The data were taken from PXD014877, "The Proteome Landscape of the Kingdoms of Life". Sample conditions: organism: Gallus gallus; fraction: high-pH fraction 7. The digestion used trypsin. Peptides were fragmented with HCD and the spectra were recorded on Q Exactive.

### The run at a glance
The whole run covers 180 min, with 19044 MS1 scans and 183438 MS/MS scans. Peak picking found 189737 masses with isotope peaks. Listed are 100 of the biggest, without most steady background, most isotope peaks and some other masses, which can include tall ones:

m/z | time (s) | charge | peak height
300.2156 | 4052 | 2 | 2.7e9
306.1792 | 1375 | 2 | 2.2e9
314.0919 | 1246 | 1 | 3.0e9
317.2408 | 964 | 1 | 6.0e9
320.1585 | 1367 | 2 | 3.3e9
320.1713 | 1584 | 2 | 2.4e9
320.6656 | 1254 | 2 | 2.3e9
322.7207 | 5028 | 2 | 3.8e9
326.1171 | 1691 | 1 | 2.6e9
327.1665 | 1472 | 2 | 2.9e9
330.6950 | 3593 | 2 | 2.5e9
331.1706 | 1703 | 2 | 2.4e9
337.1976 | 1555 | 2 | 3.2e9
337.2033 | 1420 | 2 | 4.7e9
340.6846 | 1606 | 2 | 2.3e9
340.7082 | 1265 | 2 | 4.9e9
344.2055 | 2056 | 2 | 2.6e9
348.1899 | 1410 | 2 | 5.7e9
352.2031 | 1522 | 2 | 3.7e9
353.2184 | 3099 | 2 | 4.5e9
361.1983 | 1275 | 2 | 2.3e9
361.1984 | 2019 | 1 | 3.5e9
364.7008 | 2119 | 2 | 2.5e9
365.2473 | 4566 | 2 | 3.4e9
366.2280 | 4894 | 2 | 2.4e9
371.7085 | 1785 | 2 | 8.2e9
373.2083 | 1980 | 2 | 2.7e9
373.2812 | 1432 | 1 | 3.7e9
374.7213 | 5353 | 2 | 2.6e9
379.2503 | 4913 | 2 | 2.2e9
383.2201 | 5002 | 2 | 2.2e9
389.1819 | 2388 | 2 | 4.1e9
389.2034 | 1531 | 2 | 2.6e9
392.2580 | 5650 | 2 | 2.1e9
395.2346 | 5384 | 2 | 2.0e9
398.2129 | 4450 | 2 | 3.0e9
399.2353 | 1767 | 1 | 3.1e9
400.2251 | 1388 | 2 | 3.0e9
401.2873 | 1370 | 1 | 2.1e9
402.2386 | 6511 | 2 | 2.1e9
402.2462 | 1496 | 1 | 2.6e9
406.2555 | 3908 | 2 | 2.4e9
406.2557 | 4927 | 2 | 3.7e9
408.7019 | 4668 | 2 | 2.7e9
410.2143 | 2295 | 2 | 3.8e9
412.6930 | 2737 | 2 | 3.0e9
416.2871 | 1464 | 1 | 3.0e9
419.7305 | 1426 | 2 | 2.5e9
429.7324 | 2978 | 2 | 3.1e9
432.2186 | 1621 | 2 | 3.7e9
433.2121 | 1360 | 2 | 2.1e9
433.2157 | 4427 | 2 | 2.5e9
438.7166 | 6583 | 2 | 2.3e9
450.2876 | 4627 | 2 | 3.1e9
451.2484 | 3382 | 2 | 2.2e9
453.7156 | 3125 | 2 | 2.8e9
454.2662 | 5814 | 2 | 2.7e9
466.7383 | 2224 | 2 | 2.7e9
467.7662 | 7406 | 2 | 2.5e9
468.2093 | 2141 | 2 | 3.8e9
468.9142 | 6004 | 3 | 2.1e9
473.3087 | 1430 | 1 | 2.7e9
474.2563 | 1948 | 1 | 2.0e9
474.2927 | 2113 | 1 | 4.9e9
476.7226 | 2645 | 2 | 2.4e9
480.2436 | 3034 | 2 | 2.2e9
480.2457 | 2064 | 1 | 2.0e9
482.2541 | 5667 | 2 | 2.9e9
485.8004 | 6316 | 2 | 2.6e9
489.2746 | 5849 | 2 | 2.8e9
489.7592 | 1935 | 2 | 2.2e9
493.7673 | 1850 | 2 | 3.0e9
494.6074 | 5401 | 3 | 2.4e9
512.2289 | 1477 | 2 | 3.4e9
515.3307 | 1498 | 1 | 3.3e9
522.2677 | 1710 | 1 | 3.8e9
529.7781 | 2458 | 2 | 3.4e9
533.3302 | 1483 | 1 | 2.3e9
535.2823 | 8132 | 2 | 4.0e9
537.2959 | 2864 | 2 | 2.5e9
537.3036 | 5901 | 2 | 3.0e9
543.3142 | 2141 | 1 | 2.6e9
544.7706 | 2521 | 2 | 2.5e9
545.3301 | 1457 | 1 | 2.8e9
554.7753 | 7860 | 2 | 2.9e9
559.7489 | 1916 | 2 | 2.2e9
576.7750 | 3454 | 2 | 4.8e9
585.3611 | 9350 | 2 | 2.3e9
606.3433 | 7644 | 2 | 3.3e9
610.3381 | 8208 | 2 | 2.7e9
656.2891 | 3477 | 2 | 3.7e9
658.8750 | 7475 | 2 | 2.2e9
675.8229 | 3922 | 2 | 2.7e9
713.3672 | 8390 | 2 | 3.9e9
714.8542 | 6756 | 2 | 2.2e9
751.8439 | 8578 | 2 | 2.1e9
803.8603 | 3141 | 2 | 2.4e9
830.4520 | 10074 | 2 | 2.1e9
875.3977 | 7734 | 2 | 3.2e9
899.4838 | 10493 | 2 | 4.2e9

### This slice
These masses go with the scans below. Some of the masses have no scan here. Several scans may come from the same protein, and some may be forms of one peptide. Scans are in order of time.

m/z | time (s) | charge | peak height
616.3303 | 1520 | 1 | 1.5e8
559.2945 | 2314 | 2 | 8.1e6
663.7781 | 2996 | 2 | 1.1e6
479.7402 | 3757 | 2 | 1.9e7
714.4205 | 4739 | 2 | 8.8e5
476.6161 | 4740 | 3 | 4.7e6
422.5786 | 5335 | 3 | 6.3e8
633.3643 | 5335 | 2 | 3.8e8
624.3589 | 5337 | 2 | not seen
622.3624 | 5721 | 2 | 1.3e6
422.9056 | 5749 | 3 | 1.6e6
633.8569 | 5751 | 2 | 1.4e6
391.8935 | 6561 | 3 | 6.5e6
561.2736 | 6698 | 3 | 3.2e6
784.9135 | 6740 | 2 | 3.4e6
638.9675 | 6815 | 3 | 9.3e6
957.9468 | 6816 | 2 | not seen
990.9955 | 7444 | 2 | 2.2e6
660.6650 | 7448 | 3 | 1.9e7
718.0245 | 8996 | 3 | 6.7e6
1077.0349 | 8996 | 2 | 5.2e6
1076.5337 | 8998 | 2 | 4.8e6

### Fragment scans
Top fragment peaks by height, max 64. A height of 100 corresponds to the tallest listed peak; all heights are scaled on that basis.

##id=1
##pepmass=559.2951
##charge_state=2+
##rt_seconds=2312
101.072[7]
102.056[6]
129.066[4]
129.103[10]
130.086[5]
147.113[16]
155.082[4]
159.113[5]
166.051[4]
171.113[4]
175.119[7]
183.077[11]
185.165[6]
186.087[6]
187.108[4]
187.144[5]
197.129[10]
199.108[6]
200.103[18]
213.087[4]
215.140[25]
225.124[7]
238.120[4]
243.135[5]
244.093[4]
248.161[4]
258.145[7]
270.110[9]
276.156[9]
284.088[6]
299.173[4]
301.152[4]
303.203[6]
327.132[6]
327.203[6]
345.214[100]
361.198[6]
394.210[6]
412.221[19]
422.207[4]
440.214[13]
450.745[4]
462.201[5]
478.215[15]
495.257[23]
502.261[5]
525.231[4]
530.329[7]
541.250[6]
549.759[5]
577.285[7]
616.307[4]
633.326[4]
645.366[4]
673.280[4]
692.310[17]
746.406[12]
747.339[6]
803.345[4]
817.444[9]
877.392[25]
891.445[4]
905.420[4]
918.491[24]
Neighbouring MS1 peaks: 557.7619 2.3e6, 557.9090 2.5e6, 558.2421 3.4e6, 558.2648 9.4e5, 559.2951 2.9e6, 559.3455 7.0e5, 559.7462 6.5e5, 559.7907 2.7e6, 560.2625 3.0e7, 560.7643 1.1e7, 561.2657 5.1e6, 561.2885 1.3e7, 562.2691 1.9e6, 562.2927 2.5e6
Assignments: y1 (147.11), y3 (303.20), y6 (530.33), y8 (746.41), y9 (817.44), y10 (918.49), b2 (200.10), b3 (301.15), y1-H2O (129.10), y1-NH3 (130.09), y10-H2O²⁺ (450.75), b2-NH3 (183.08), internal-DAG (244.09), immonium Q (101.07)
Best hit: AQTATDAGVGVK [99%]
Protein: Endoribonuclease Dicer (DICER1, Q25BN1)
Probably mixed in: ELGQDVSDEK (2+), giving b2 (243.14), y2 (276.16), y4 (478.22), y5 (577.29), y6 (692.31), y8 (877.39)

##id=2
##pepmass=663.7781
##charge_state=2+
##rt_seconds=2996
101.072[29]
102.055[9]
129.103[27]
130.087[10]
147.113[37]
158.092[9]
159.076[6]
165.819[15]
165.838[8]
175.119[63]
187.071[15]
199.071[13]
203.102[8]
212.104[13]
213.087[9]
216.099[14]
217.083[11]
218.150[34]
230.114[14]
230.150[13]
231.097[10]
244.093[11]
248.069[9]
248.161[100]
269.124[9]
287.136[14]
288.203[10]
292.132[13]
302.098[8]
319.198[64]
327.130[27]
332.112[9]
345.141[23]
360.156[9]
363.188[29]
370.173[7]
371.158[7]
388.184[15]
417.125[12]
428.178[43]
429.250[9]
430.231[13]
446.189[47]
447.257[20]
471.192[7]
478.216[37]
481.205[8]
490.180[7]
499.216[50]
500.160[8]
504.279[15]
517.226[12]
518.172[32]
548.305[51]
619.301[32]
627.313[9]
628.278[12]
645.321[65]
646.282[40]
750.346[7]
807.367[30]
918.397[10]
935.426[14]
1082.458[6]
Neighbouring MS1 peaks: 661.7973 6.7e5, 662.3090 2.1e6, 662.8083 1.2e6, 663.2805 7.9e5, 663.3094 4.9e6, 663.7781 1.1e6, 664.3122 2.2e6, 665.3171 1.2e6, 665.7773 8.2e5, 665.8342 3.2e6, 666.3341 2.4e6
Assignments: y1 (175.12), y2 (288.20), y4 (504.28), y5 (619.30), y6 (750.35), y7 (807.37), y8 (935.43), y9 (1082.46), b2 (244.09), y1-NH3 (158.09), y8-NH3 (918.40), b3-CH4SO (327.13), a2 (216.10), immonium Q (101.07), immonium E (102.06)
Best hit: NEM(+15.99)QGMDSELR as its M+1 isotope [99%]
Protein: Endoribonuclease Dicer (DICER1, Q25BN1)

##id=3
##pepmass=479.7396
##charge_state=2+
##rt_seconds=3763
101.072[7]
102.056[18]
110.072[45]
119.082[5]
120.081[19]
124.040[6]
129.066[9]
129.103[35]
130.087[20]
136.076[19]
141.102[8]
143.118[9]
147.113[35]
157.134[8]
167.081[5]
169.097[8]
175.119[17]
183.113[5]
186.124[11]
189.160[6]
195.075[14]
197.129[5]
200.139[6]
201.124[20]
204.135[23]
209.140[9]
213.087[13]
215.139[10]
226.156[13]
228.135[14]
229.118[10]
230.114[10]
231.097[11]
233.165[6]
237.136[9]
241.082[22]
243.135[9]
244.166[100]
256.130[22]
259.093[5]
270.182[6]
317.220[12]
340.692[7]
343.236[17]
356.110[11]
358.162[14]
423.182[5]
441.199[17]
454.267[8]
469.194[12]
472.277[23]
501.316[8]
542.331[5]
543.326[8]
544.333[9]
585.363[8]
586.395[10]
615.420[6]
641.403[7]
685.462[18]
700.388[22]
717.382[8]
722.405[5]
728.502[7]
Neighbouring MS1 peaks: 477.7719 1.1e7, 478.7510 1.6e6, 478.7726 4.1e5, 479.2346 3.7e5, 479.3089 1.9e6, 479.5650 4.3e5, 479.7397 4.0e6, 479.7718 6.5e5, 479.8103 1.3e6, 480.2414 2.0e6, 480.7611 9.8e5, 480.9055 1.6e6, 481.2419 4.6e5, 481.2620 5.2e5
Assignments: y1 (147.11), y2 (244.17), y3 (343.24), y4 (472.28), y5 (585.36), y6 (700.39), b2 (259.09), y1-H2O (129.10), y1-NH3 (130.09), y2-H2O (226.16), y4-H2O (454.27), b2-H2O (241.08), b3-H2O (356.11), b4-H2O (469.19), a1 (102.06), a2 (231.10), internal-EDI (358.16)
Best hit: EEDIEVPK [99%]
Protein: Endoribonuclease Dicer (DICER1, Q25BN1) (or a close relative)

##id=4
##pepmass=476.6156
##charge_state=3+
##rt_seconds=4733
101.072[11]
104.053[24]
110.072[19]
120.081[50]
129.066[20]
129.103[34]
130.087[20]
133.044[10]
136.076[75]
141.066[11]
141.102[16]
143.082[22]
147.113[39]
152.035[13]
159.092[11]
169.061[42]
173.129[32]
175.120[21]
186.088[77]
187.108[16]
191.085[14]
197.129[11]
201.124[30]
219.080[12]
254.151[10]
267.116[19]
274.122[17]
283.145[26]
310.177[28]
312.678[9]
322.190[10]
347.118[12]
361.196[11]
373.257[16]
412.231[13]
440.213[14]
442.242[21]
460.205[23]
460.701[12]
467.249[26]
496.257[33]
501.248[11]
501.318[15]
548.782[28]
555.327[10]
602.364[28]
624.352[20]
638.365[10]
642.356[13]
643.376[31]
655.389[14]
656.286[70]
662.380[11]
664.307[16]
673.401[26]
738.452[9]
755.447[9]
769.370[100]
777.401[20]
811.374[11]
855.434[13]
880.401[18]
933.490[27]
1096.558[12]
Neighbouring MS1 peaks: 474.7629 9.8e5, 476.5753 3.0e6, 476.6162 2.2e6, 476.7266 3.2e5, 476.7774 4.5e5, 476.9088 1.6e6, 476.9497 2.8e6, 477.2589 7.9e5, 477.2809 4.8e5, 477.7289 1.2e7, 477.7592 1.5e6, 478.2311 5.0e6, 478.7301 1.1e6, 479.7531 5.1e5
Assignments: y1 (175.12), y3 (373.26), y4 (501.32), y5 (602.36), y6 (673.40), b3 (442.24), b4 (555.33), b5 (642.36), b6 (755.45), y6-H2O (655.39), b5-H2O (624.35), b5-H2O²⁺ (312.68), immonium Q (101.07)
Best hit: K(+57.02)QQISLATQVVR [30%]
Protein: T-complex protein 1 subunit epsilon (CCT5, Q5F411), if the peptide is right

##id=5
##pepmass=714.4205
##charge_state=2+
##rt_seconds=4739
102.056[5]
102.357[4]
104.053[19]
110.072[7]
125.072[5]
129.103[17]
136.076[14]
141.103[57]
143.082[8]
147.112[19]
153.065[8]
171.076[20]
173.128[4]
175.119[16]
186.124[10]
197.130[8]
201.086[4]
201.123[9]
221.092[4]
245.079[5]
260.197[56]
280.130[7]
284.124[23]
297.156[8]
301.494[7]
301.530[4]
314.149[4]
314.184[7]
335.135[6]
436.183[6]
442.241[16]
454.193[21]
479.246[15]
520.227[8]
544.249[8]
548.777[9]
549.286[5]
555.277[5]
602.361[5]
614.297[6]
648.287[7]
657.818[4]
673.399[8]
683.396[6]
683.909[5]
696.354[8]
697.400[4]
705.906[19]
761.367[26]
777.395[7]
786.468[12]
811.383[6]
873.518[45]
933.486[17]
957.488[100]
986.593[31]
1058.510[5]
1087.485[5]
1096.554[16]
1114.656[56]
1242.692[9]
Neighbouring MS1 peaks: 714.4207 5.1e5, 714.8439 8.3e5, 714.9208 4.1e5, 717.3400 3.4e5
Assignments: y1 (175.12), y5 (602.36), y6 (673.40), y7 (786.47), y8 (873.52), y9 (986.59), y10 (1114.66), y11 (1242.69), b2 (314.18), b3 (442.24), b2-NH3 (297.16), precursor-NH3²⁺ (705.91)
Best hit: K(+57.02)QQISLATQVVR [80%] or (+57.02)-KQQISLATQVVR [5%]
Same sequence; the site is what is uncertain.
Protein: T-complex protein 1 subunit epsilon (CCT5, Q5F411)

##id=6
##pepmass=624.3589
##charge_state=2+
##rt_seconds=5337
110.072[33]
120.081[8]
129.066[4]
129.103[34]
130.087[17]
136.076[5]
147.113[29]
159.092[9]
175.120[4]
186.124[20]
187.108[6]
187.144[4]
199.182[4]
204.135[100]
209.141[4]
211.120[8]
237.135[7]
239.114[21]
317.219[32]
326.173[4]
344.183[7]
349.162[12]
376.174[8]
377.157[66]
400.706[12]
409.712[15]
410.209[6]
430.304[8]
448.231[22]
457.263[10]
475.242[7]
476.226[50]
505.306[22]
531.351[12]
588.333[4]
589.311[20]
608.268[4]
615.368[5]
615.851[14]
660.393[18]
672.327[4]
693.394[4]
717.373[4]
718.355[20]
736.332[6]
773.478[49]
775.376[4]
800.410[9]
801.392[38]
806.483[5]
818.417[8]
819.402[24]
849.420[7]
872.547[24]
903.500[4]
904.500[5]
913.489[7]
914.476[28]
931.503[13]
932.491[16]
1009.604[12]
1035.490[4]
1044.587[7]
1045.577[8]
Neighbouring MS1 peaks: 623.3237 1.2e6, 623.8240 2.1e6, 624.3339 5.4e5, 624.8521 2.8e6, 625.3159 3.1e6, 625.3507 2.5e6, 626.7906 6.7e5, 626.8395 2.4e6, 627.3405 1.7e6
Assignments: -
Best hit: no confident match

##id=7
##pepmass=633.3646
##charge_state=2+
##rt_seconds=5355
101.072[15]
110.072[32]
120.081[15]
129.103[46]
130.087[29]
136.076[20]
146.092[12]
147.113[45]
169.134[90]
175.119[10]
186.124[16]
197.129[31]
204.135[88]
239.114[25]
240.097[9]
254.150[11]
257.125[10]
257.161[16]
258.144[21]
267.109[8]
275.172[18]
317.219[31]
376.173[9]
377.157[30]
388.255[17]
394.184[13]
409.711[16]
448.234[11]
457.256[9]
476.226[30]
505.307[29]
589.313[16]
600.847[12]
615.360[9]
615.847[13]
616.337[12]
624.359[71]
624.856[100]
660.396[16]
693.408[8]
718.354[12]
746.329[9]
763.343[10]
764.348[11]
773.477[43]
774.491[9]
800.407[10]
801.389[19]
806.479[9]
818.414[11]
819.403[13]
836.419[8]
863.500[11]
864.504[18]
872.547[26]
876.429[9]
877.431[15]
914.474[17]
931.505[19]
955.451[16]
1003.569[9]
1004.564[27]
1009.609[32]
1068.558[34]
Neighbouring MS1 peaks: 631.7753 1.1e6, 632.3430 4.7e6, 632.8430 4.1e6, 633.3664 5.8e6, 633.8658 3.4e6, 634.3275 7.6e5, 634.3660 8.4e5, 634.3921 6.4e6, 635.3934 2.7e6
Assignments: y1 (147.11), y2 (204.14), y3 (317.22), y6 (660.40), y7 (773.48), y8 (872.55), y9 (1009.61), y9²⁺ (505.31), b2 (257.13), b3 (394.18), y1-H2O (129.10), y1-NH3 (130.09), y2-H2O (186.12), b2-H2O (239.11), b2-NH3 (240.10), b3-H2O (376.17), b3-NH3 (377.16), b4-NH3 (476.23), b5-NH3 (589.31), b6-NH3 (718.35), b7-H2O (818.41), b7-NH3 (819.40), b7-H2O²⁺ (409.71), b8-H2O (931.51), a1 (101.07), precursor-H2O²⁺ (624.36), precursor-NH3²⁺ (624.86), immonium H (110.07)
Best hit: QQHVIETLIGK [99%]
Protein: T-complex protein 1 subunit epsilon (CCT5, Q5F411)

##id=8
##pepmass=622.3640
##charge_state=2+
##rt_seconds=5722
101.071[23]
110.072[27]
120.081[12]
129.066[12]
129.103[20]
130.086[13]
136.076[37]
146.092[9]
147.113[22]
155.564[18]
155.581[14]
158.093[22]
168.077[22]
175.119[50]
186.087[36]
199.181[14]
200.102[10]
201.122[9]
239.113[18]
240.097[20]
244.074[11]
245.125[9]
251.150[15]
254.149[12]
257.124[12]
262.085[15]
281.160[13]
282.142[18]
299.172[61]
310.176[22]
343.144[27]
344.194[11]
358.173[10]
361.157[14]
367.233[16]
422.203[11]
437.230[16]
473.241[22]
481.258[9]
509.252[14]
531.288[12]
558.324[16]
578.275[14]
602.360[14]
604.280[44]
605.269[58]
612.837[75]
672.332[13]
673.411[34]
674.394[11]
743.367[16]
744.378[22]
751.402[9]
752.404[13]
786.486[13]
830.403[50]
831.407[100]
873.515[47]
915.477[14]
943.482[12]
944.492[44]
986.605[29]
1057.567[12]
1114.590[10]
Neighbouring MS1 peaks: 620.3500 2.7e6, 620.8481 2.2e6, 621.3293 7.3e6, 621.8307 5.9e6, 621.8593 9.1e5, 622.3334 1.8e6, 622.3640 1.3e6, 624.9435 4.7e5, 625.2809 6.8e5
Assignments: y1 (175.12), y5 (602.36), y6 (673.41), y7 (786.49), y8 (873.52), y9 (986.61), b2 (257.12), y1-NH3 (158.09), b2-H2O (239.11), b2-NH3 (240.10), a1 (101.07)
Best hit: QQISLATQVVR as its M+1 isotope [99%]
Protein: T-complex protein 1 subunit epsilon (CCT5, Q5F411)

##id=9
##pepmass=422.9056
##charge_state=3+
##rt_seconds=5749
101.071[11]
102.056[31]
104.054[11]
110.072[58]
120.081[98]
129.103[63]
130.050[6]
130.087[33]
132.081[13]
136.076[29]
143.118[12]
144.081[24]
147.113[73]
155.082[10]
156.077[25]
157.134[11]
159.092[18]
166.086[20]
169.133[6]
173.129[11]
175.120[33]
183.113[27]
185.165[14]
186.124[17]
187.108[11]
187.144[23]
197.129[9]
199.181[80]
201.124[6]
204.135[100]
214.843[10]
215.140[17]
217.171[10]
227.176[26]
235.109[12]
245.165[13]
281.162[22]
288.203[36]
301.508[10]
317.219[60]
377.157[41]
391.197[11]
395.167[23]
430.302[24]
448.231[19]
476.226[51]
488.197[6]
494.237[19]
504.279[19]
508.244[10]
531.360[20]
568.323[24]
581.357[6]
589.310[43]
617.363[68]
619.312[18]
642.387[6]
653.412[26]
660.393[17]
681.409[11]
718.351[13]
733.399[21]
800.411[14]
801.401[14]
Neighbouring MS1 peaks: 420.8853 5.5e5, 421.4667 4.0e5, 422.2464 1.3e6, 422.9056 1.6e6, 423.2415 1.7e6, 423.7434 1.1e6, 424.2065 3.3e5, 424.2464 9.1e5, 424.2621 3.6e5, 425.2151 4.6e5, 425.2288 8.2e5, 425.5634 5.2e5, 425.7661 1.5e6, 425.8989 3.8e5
Against scan 7, the neutral mass is about 0.98 Da heavier. Shared peaks include that scan's y1, y2, y3 and y6. Moved by the same mass: that scan's b3 to 395.17.
Assignments: y1 (147.11), y2 (204.14), y3 (317.22), y4 (430.30), y6 (660.39), b3 (395.17), b4 (494.24), y1-H2O (129.10), y1-NH3 (130.09), y2-H2O (186.12), y2-NH3 (187.11), y6-H2O (642.39), b3-H2O (377.16), b4-H2O (476.23), b5-H2O (589.31), b6-H2O (718.35), a1 (102.06), immonium Q (101.07), immonium H (110.07)
Best hit: Q(+0.98)QHVIETLIGK [95%]
Protein: T-complex protein 1 subunit epsilon (CCT5, Q5F411)

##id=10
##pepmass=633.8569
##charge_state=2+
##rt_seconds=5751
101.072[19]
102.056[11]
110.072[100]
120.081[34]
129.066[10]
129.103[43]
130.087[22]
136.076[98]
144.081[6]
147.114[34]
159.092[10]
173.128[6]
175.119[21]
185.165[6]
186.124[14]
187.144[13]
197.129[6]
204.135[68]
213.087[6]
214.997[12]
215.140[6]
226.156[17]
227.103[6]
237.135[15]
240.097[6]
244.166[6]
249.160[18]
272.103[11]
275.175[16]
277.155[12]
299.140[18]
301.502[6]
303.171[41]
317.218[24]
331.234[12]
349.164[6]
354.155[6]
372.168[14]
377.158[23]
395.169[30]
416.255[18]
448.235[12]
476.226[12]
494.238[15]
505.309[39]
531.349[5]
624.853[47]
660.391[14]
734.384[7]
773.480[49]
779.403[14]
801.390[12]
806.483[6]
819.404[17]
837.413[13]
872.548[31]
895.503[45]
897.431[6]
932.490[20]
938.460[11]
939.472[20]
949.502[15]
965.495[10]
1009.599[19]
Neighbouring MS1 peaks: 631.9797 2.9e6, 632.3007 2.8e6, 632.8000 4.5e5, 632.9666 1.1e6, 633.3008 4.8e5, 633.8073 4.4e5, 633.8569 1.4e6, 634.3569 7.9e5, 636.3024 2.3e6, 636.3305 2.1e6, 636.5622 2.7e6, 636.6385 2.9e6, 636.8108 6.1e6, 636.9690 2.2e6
The same neutral mass as scan 9, at another charge and at about the same time. Recurring here: scan 9's b3, b4, y1, y2, y3 and y6.
Assignments: y1 (147.11), y2 (204.14), y3 (317.22), y5 (531.35), y6 (660.39), y7 (773.48), y8 (872.55), y9 (1009.60), y9²⁺ (505.31), b3 (395.17), b4 (494.24), b7 (837.41), y1-H2O (129.10), y1-NH3 (130.09), y2-H2O (186.12), b2-H2O (240.10), b3-H2O (377.16), b4-H2O (476.23), b7-H2O (819.40), b8-H2O (932.49), a1 (102.06), precursor-H2O²⁺ (624.85), internal-TL-CO (187.14), internal-TL-H2O (197.13), internal-TL (215.14), internal-HV (237.14), immonium Q (101.07), immonium H (110.07)
Best hit: Q(+0.98)QHVIETLIGK [65%] or QQ(+0.98)HVIETLIGK [35%]
Same sequence; the site is what is uncertain.
Protein: T-complex protein 1 subunit epsilon (CCT5, Q5F411)

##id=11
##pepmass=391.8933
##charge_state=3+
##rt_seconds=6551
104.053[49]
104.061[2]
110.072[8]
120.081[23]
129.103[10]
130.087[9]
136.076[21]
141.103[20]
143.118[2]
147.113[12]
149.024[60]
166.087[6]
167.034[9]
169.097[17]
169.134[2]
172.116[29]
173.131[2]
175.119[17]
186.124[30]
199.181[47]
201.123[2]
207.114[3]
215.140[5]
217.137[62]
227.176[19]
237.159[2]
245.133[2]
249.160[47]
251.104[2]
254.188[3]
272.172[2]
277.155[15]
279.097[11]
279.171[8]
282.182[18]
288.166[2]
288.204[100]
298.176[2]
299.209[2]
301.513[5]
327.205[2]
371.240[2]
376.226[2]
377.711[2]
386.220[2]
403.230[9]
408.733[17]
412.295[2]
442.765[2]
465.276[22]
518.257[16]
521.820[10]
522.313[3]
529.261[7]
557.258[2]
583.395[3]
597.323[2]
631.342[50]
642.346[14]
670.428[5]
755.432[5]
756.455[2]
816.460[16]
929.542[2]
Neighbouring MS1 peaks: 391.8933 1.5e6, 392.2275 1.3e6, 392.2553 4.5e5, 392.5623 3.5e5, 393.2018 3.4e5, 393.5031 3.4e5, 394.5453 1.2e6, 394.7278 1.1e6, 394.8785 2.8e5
Assignments: y1 (175.12), y2 (288.20), y3 (403.23), y4 (518.26), y5 (631.34), y6 (816.46), y6²⁺ (408.73), y7 (929.54), y7²⁺ (465.28), y8²⁺ (521.82), b2 (245.13), b4²⁺ (272.17), b6-NH3²⁺ (377.71), a2 (217.14), internal-IL-CO (199.18), internal-IL (227.18), internal-LK(+57.02) (299.21), internal-ILK(+57.02) (412.30), internal-K(+57.02)IDD (529.26), immonium M (104.05)
Best hit: MILK(+57.02)IDDIR [90%]
Protein: T-complex protein 1 subunit epsilon (CCT5, Q5F411)

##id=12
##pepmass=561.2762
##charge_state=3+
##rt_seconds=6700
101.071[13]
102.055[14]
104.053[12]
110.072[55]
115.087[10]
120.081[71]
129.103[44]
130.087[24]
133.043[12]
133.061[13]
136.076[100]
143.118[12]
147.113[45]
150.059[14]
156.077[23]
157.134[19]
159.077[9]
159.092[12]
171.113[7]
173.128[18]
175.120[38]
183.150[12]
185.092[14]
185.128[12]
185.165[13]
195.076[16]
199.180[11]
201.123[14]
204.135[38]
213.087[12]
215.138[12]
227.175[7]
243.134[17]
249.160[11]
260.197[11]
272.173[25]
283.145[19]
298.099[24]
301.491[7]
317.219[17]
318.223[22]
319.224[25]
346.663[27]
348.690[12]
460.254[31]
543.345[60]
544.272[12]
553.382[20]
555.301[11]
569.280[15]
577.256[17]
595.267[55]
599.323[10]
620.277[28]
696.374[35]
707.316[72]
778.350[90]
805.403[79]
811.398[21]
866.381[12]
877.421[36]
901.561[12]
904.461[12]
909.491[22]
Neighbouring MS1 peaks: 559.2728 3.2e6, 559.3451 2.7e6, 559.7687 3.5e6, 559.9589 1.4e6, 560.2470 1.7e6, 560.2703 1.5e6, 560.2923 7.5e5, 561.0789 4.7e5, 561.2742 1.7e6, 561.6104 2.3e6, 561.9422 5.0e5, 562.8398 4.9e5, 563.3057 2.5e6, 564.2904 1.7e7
Assignments: y1 (175.12), y4 (460.25), y5 (620.28), y6 (707.32), y7 (778.35), y8 (877.42), y10²⁺ (544.27), b2 (298.10), b5 (595.27), b6²⁺ (346.66), b7 (805.40), b8 (904.46), b5-H2O (577.26), a1 (133.04), immonium H (110.07)
Best hit: C(+57.02)HPSLPLVASC(+57.02)GLDR [99%]
Protein: WD repeat domain 74 (wdr74, Q08C95, Danio rerio)

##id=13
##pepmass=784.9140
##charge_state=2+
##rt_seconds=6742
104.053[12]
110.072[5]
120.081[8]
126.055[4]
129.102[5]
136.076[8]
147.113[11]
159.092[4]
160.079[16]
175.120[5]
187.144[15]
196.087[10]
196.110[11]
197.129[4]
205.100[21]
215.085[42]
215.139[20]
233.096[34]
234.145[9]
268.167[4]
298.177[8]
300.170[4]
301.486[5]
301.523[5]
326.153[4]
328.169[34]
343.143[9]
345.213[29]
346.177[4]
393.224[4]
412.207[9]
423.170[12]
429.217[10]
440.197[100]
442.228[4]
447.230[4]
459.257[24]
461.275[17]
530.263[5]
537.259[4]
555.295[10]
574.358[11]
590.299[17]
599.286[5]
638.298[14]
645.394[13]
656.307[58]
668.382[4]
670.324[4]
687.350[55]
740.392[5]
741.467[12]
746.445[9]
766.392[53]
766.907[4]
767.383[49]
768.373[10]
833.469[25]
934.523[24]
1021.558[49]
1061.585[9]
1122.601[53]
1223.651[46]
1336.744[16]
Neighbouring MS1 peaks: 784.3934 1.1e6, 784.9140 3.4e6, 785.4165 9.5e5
Assignments: y1 (147.11), y2 (234.15), y4 (461.28), y5 (574.36), y6 (645.39), y7 (746.45), y8 (833.47), y9 (934.52), y10 (1021.56), y11 (1122.60), y12 (1223.65), y13 (1336.74), b2 (233.10), b3 (346.18), b4 (447.23), y1-H2O (129.10), y9-NH3²⁺ (459.26), b2-H2O (215.09), b3-H2O (328.17), b4-H2O (429.22), b5-H2O (530.26), a2 (205.10), internal-TL-CO (187.14), internal-TL-H2O (197.13), internal-TL (215.14), immonium M (104.05)
Best hit: MTLTTSTSTALNLSK [99%]
Protein: a variant or close relative of Endoribonuclease Dicer (DICER1, Q25BN1)

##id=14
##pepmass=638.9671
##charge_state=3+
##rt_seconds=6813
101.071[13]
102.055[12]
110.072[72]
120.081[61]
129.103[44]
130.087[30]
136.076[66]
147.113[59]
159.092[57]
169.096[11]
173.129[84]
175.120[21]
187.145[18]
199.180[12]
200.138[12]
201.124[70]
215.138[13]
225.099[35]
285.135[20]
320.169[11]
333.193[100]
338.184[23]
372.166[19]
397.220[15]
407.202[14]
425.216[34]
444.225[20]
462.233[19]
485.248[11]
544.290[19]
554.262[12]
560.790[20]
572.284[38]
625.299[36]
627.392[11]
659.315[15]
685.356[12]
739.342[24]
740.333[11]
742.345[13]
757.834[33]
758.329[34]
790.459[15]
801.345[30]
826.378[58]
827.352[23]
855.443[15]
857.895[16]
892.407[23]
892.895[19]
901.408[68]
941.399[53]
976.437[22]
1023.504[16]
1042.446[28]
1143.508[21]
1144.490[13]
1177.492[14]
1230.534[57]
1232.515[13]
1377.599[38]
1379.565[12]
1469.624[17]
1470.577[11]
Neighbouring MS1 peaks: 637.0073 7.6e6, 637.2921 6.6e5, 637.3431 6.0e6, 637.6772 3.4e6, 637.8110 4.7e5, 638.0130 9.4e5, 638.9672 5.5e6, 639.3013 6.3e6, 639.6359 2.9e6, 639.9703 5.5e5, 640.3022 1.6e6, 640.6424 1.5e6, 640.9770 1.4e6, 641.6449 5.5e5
Assignments: y1 (147.11), y2 (333.19), y3 (462.23), y4 (625.30), y5 (739.34), y6 (826.38), y7 (941.40), y8 (1042.45), y9 (1143.51), y10 (1230.53), y11 (1377.60), y12²⁺ (757.83), y13²⁺ (801.35), y14²⁺ (857.90), y15²⁺ (901.41), b2 (201.12), b6 (685.36), y1-H2O (129.10), y1-NH3 (130.09), y3-H2O (444.23), y15-H2O²⁺ (892.41), y15-NH3²⁺ (892.90), b8-H2O (855.44), a2 (173.13), internal-SH (225.10), internal-HF (285.14), internal-LSH (338.18), internal-SHF (372.17), internal-SLSH (425.22), internal-LSHF (485.25), immonium E (102.06), immonium H (110.07), immonium F (120.08), immonium Y (136.08), immonium W (159.09), y12²⁺+i (758.33)
Best hit: ISLSHFSTTDSNYEWK [99%]
Protein: Endoribonuclease Dicer (DICER1, Q25BN1)

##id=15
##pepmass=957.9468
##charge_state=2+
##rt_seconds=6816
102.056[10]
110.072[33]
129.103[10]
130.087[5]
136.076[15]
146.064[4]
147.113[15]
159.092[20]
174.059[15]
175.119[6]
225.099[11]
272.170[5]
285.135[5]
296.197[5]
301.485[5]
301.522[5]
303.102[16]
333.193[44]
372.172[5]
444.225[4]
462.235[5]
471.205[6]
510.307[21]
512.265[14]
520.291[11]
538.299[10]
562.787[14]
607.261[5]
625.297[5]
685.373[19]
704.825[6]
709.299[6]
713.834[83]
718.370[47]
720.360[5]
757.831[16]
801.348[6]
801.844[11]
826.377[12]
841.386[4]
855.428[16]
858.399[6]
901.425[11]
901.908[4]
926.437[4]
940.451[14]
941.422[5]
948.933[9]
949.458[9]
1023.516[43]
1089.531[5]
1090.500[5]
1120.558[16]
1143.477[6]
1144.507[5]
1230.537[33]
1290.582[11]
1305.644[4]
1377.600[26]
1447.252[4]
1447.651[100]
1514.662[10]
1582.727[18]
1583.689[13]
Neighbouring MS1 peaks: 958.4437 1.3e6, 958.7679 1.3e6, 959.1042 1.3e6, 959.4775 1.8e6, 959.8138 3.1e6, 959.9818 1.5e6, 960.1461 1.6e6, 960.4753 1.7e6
The same neutral mass as scan 14, at another charge and at about the same time. Recurring here: scan 14's y2, y3, y4, y6, y10, y11, y12²⁺ and y13²⁺.
Assignments: y1 (147.11), y2 (333.19), y3 (462.24), y4 (625.30), y6 (826.38), y10 (1230.54), y11 (1377.60), y12 (1514.66), y12²⁺ (757.83), y13²⁺ (801.35), b5 (538.30), b6 (685.37), b10 (1089.53), b12 (1290.58), b14 (1582.73), y1-H2O (129.10), y1-NH3 (130.09), y3-H2O (444.23), y10-NH3²⁺ (607.26), y13-H2O (1583.69), b3-H2O (296.20), b5-H2O (520.29), b8-H2O (855.43), a5 (510.31), precursor-H2O²⁺ (948.93), internal-SH (225.10), internal-HF (285.14), immonium E (102.06), immonium H (110.07), immonium Y (136.08), immonium W (159.09), y13²⁺+i (801.84)
Best hit: ISLSHFSTTDSNYEWK [99%]
Protein: Endoribonuclease Dicer (DICER1, Q25BN1)

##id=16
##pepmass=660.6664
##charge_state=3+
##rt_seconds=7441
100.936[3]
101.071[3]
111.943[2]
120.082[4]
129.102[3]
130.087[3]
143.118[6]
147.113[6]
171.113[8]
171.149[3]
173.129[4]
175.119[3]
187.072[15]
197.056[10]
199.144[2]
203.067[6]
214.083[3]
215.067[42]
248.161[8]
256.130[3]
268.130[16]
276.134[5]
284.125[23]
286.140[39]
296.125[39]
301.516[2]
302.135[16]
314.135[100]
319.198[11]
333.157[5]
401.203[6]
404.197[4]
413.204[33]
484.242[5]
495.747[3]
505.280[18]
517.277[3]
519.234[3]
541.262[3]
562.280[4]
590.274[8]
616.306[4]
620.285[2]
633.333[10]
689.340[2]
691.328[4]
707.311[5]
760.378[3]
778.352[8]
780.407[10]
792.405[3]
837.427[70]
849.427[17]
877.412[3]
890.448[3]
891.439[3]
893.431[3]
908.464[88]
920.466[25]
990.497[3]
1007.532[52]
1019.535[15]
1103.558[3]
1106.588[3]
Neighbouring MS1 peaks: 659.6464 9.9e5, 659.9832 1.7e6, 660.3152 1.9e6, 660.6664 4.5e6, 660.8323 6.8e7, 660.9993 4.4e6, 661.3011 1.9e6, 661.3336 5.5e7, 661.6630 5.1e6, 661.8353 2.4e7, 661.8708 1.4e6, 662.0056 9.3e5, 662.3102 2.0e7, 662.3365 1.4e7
Against scan 12, the neutral mass is about 298.17 Da heavier. Shared peaks include scan 12's y1, y5, y6, y7 and y8. Moved by the same mass, divided by the ion's charge: that scan's b5 to 893.43 (b8 here), b6²⁺ to 495.75 (b9²⁺ here), b7 to 1103.56 (b10 here).
Assignments: y1 (175.12), y5 (620.29), y6 (707.31), y7 (778.35), y8 (877.41), b2 (171.11), b8 (893.43), b9 (990.50), b9²⁺ (495.75), b10 (1103.56), y5-NH3²⁺ (302.14), b16-NH3²⁺ (837.43), a2 (143.12), immonium Q (101.07)
Best hit: GLQC(+57.02)HPSLPLVASC(+57.02)GLDR [90%]
Protein: WD repeat domain 74 (wdr74, Q08C95, Danio rerio)

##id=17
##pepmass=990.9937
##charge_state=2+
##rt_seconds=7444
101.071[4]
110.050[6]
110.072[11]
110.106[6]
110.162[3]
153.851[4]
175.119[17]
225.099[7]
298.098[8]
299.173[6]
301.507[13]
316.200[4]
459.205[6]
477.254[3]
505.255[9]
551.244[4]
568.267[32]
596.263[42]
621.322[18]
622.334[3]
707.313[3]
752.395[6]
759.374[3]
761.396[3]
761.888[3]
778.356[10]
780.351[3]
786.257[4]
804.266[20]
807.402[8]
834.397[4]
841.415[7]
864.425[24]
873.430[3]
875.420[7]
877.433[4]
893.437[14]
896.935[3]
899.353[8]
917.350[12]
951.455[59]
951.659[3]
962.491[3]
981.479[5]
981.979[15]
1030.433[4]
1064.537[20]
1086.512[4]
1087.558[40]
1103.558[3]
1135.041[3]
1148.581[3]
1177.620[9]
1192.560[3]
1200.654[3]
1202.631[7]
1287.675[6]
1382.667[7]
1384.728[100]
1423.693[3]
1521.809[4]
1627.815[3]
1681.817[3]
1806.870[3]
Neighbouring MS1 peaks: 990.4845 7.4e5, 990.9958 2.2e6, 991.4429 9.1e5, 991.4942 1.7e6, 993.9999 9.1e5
Assignments: y1 (175.12), y6 (707.31), y7 (778.36), y8 (877.43), y10 (1087.56), y11 (1200.65), y12 (1287.68), y13 (1384.73), y14 (1521.81), y14²⁺ (761.40), y15 (1681.82), y15²⁺ (841.42), b3 (299.17), b4 (459.21), b5 (596.26), b7 (780.35), b8 (893.44), b10 (1103.56), b11 (1202.63), y14-H2O²⁺ (752.40), y16-NH3²⁺ (896.94), b8-H2O (875.42), a5 (568.27), precursor-H2O²⁺ (981.48), precursor-NH3²⁺ (981.98), internal-C(+57.02)H (298.10), immonium Q (101.07), immonium H (110.07)
Best hit: GLQC(+57.02)HPSLPLVASC(+57.02)GLDR as its M+1 isotope [99%]
Protein: WD repeat domain 74 (wdr74, Q08C95, Danio rerio)

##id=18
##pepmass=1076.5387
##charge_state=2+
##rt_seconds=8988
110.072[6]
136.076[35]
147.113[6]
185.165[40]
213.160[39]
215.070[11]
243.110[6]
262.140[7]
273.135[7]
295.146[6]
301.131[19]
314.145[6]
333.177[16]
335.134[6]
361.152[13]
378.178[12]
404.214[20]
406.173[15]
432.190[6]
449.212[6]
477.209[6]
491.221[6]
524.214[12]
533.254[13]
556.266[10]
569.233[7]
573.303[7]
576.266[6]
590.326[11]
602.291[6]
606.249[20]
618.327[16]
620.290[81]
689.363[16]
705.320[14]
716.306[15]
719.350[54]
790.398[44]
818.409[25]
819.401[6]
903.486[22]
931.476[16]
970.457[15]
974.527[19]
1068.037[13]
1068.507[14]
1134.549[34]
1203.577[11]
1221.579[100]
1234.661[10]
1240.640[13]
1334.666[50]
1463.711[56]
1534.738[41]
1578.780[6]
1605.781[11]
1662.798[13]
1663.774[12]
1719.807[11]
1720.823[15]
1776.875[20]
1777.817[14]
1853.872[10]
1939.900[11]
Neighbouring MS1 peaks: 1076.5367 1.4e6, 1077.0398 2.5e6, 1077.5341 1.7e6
Assignments: y1 (147.11), y2 (262.14), y3 (333.18), y4 (404.21), y5 (533.25), y6 (620.29), y7 (719.35), y8 (790.40), y9 (903.49), y10 (974.53), y11 (1134.55), y12 (1221.58), y13 (1334.67), y14 (1463.71), y15 (1534.74), y16 (1605.78), y17 (1662.80), y18 (1719.81), y20 (1939.90), y20²⁺ (970.46), b2 (213.16), b7 (618.33), b8 (689.36), b9 (818.41), b10 (931.48), y12-H2O (1203.58), y12-H2O²⁺ (602.29), a2 (185.17), precursor-NH3²⁺ (1068.04), internal-GGGA (243.11), internal-YGGG (335.13), internal-ISC(+57.02) (361.15), internal-ISC(+57.02)A (432.19), immonium Y (136.08), y18+i (1720.82)
Best hit: IVYGGGAAEISC(+57.02)ALAVSEAADK [90%]
Protein: T-complex protein 1 subunit epsilon (CCT5, Q5F411)

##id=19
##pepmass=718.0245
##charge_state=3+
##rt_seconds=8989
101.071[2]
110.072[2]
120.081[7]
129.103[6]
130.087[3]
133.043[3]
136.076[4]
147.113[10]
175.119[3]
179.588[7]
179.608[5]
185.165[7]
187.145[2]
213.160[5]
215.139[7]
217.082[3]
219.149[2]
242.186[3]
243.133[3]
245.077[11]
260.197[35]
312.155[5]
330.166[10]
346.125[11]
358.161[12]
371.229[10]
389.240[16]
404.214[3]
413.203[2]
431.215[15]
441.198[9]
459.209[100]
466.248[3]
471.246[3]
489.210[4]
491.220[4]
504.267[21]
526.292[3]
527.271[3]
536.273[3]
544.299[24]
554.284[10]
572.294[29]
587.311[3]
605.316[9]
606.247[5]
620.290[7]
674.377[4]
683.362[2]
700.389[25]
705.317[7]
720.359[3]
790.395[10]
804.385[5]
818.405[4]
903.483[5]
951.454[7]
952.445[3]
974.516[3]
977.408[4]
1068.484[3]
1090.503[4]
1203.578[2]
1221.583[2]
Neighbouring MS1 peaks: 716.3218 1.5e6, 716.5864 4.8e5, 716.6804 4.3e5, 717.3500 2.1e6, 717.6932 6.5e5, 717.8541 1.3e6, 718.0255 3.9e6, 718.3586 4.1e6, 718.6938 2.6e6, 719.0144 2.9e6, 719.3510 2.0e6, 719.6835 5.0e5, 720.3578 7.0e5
Same neutral mass as scan 18, at another charge and at about the same time. Shared peaks include scan 18's b9, y1, y4, y6, y8, y9, y10 and y12.
Assignments: y1 (147.11), y4 (404.21), y6 (620.29), y8 (790.40), y9 (903.48), y10 (974.52), y12 (1221.58), b2 (213.16), b9 (818.41), y1-H2O (129.10), y1-NH3 (130.09), y12-H2O (1203.58), a2 (185.17), immonium C(cam) (133.04), immonium Y (136.08)
Best hit: IVYGGGAAEISC(+57.02)ALAVSEAADK [90%]
Protein: T-complex protein 1 subunit epsilon (CCT5, Q5F411)

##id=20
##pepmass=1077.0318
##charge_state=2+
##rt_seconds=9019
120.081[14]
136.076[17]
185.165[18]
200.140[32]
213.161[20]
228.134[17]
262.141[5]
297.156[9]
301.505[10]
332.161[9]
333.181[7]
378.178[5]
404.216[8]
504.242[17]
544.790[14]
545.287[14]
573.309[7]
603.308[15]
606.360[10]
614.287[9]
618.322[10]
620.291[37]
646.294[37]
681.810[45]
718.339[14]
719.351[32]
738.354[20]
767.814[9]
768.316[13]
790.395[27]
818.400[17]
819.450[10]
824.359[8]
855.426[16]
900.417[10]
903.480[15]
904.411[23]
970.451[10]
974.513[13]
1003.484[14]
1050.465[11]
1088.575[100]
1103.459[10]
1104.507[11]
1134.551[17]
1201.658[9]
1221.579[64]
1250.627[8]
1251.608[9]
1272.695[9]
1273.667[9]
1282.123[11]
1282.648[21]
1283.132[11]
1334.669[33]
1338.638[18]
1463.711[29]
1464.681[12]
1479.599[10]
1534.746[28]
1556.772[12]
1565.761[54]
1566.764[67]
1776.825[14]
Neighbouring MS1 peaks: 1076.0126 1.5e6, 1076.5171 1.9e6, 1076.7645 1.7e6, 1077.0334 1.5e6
Assignments: y2 (262.14), y3 (333.18), y4 (404.22), y6 (620.29), y7 (719.35), y8 (790.40), y9 (903.48), y10 (974.51), y11 (1134.55), y12 (1221.58), y13 (1334.67), y14 (1463.71), y15 (1534.75), y19 (1776.83), y20²⁺ (970.45), b2 (213.16), b7 (618.32), b9 (818.40), a2 (185.17), immonium Y (136.08)
Best hit: IVYGGGAAEISC(+57.02)ALAVSEAADK as its M+1 isotope [99%]
Protein: T-complex protein 1 subunit epsilon (CCT5, Q5F411)

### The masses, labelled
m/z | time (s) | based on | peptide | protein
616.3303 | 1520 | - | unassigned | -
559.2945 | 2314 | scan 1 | AQTATDAGVGVK | DICER1
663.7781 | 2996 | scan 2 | NEM(+15.99)QGMDSELR as its M+1 isotope | DICER1
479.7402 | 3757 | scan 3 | EEDIEVPK | DICER1 (or a close relative)
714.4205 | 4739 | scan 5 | K(+57.02)QQISLATQVVR (site uncertain) | CCT5
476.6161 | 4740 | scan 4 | K(+57.02)QQISLATQVVR (only a guess) | CCT5, if the peptide is right
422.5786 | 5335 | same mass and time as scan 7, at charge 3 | QQHVIETLIGK | CCT5
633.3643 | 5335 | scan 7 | QQHVIETLIGK | CCT5
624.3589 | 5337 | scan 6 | unassigned | -
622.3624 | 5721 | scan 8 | QQISLATQVVR as its M+1 isotope | CCT5
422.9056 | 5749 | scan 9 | Q(+0.98)QHVIETLIGK | CCT5
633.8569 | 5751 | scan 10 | Q(+0.98)QHVIETLIGK (site uncertain) | CCT5
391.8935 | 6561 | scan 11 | MILK(+57.02)IDDIR | CCT5
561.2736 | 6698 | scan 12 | C(+57.02)HPSLPLVASC(+57.02)GLDR | wdr74
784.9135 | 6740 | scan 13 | MTLTTSTSTALNLSK | a variant or close relative of DICER1
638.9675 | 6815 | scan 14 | ISLSHFSTTDSNYEWK | DICER1
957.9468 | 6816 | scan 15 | ISLSHFSTTDSNYEWK | DICER1
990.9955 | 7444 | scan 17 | GLQC(+57.02)HPSLPLVASC(+57.02)GLDR as its M+1 isotope | wdr74
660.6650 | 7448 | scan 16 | GLQC(+57.02)HPSLPLVASC(+57.02)GLDR | wdr74
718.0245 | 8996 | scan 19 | IVYGGGAAEISC(+57.02)ALAVSEAADK | CCT5
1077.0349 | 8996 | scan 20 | IVYGGGAAEISC(+57.02)ALAVSEAADK as its M+1 isotope | CCT5
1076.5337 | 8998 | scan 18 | IVYGGGAAEISC(+57.02)ALAVSEAADK | CCT5

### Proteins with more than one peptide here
- Scans 1, 2, 3, 13, 14 and 15: 5 peptides of Endoribonuclease Dicer (DICER1, Q25BN1) or of its close relatives.
- Scans 5, 7, 8, 9, 10, 11, 18, 19 and 20: 5 peptides of T-complex protein 1 subunit epsilon (CCT5, Q5F411). These scans cover residues 418-439 and 503-534 of its 541 residues. Scan 4 may belong here too.
- Scans 12, 16 and 17: 2 peptides of WD repeat domain 74 (wdr74, Q08C95, Danio rerio). These scans cover residues 269-286 of its 375 residues.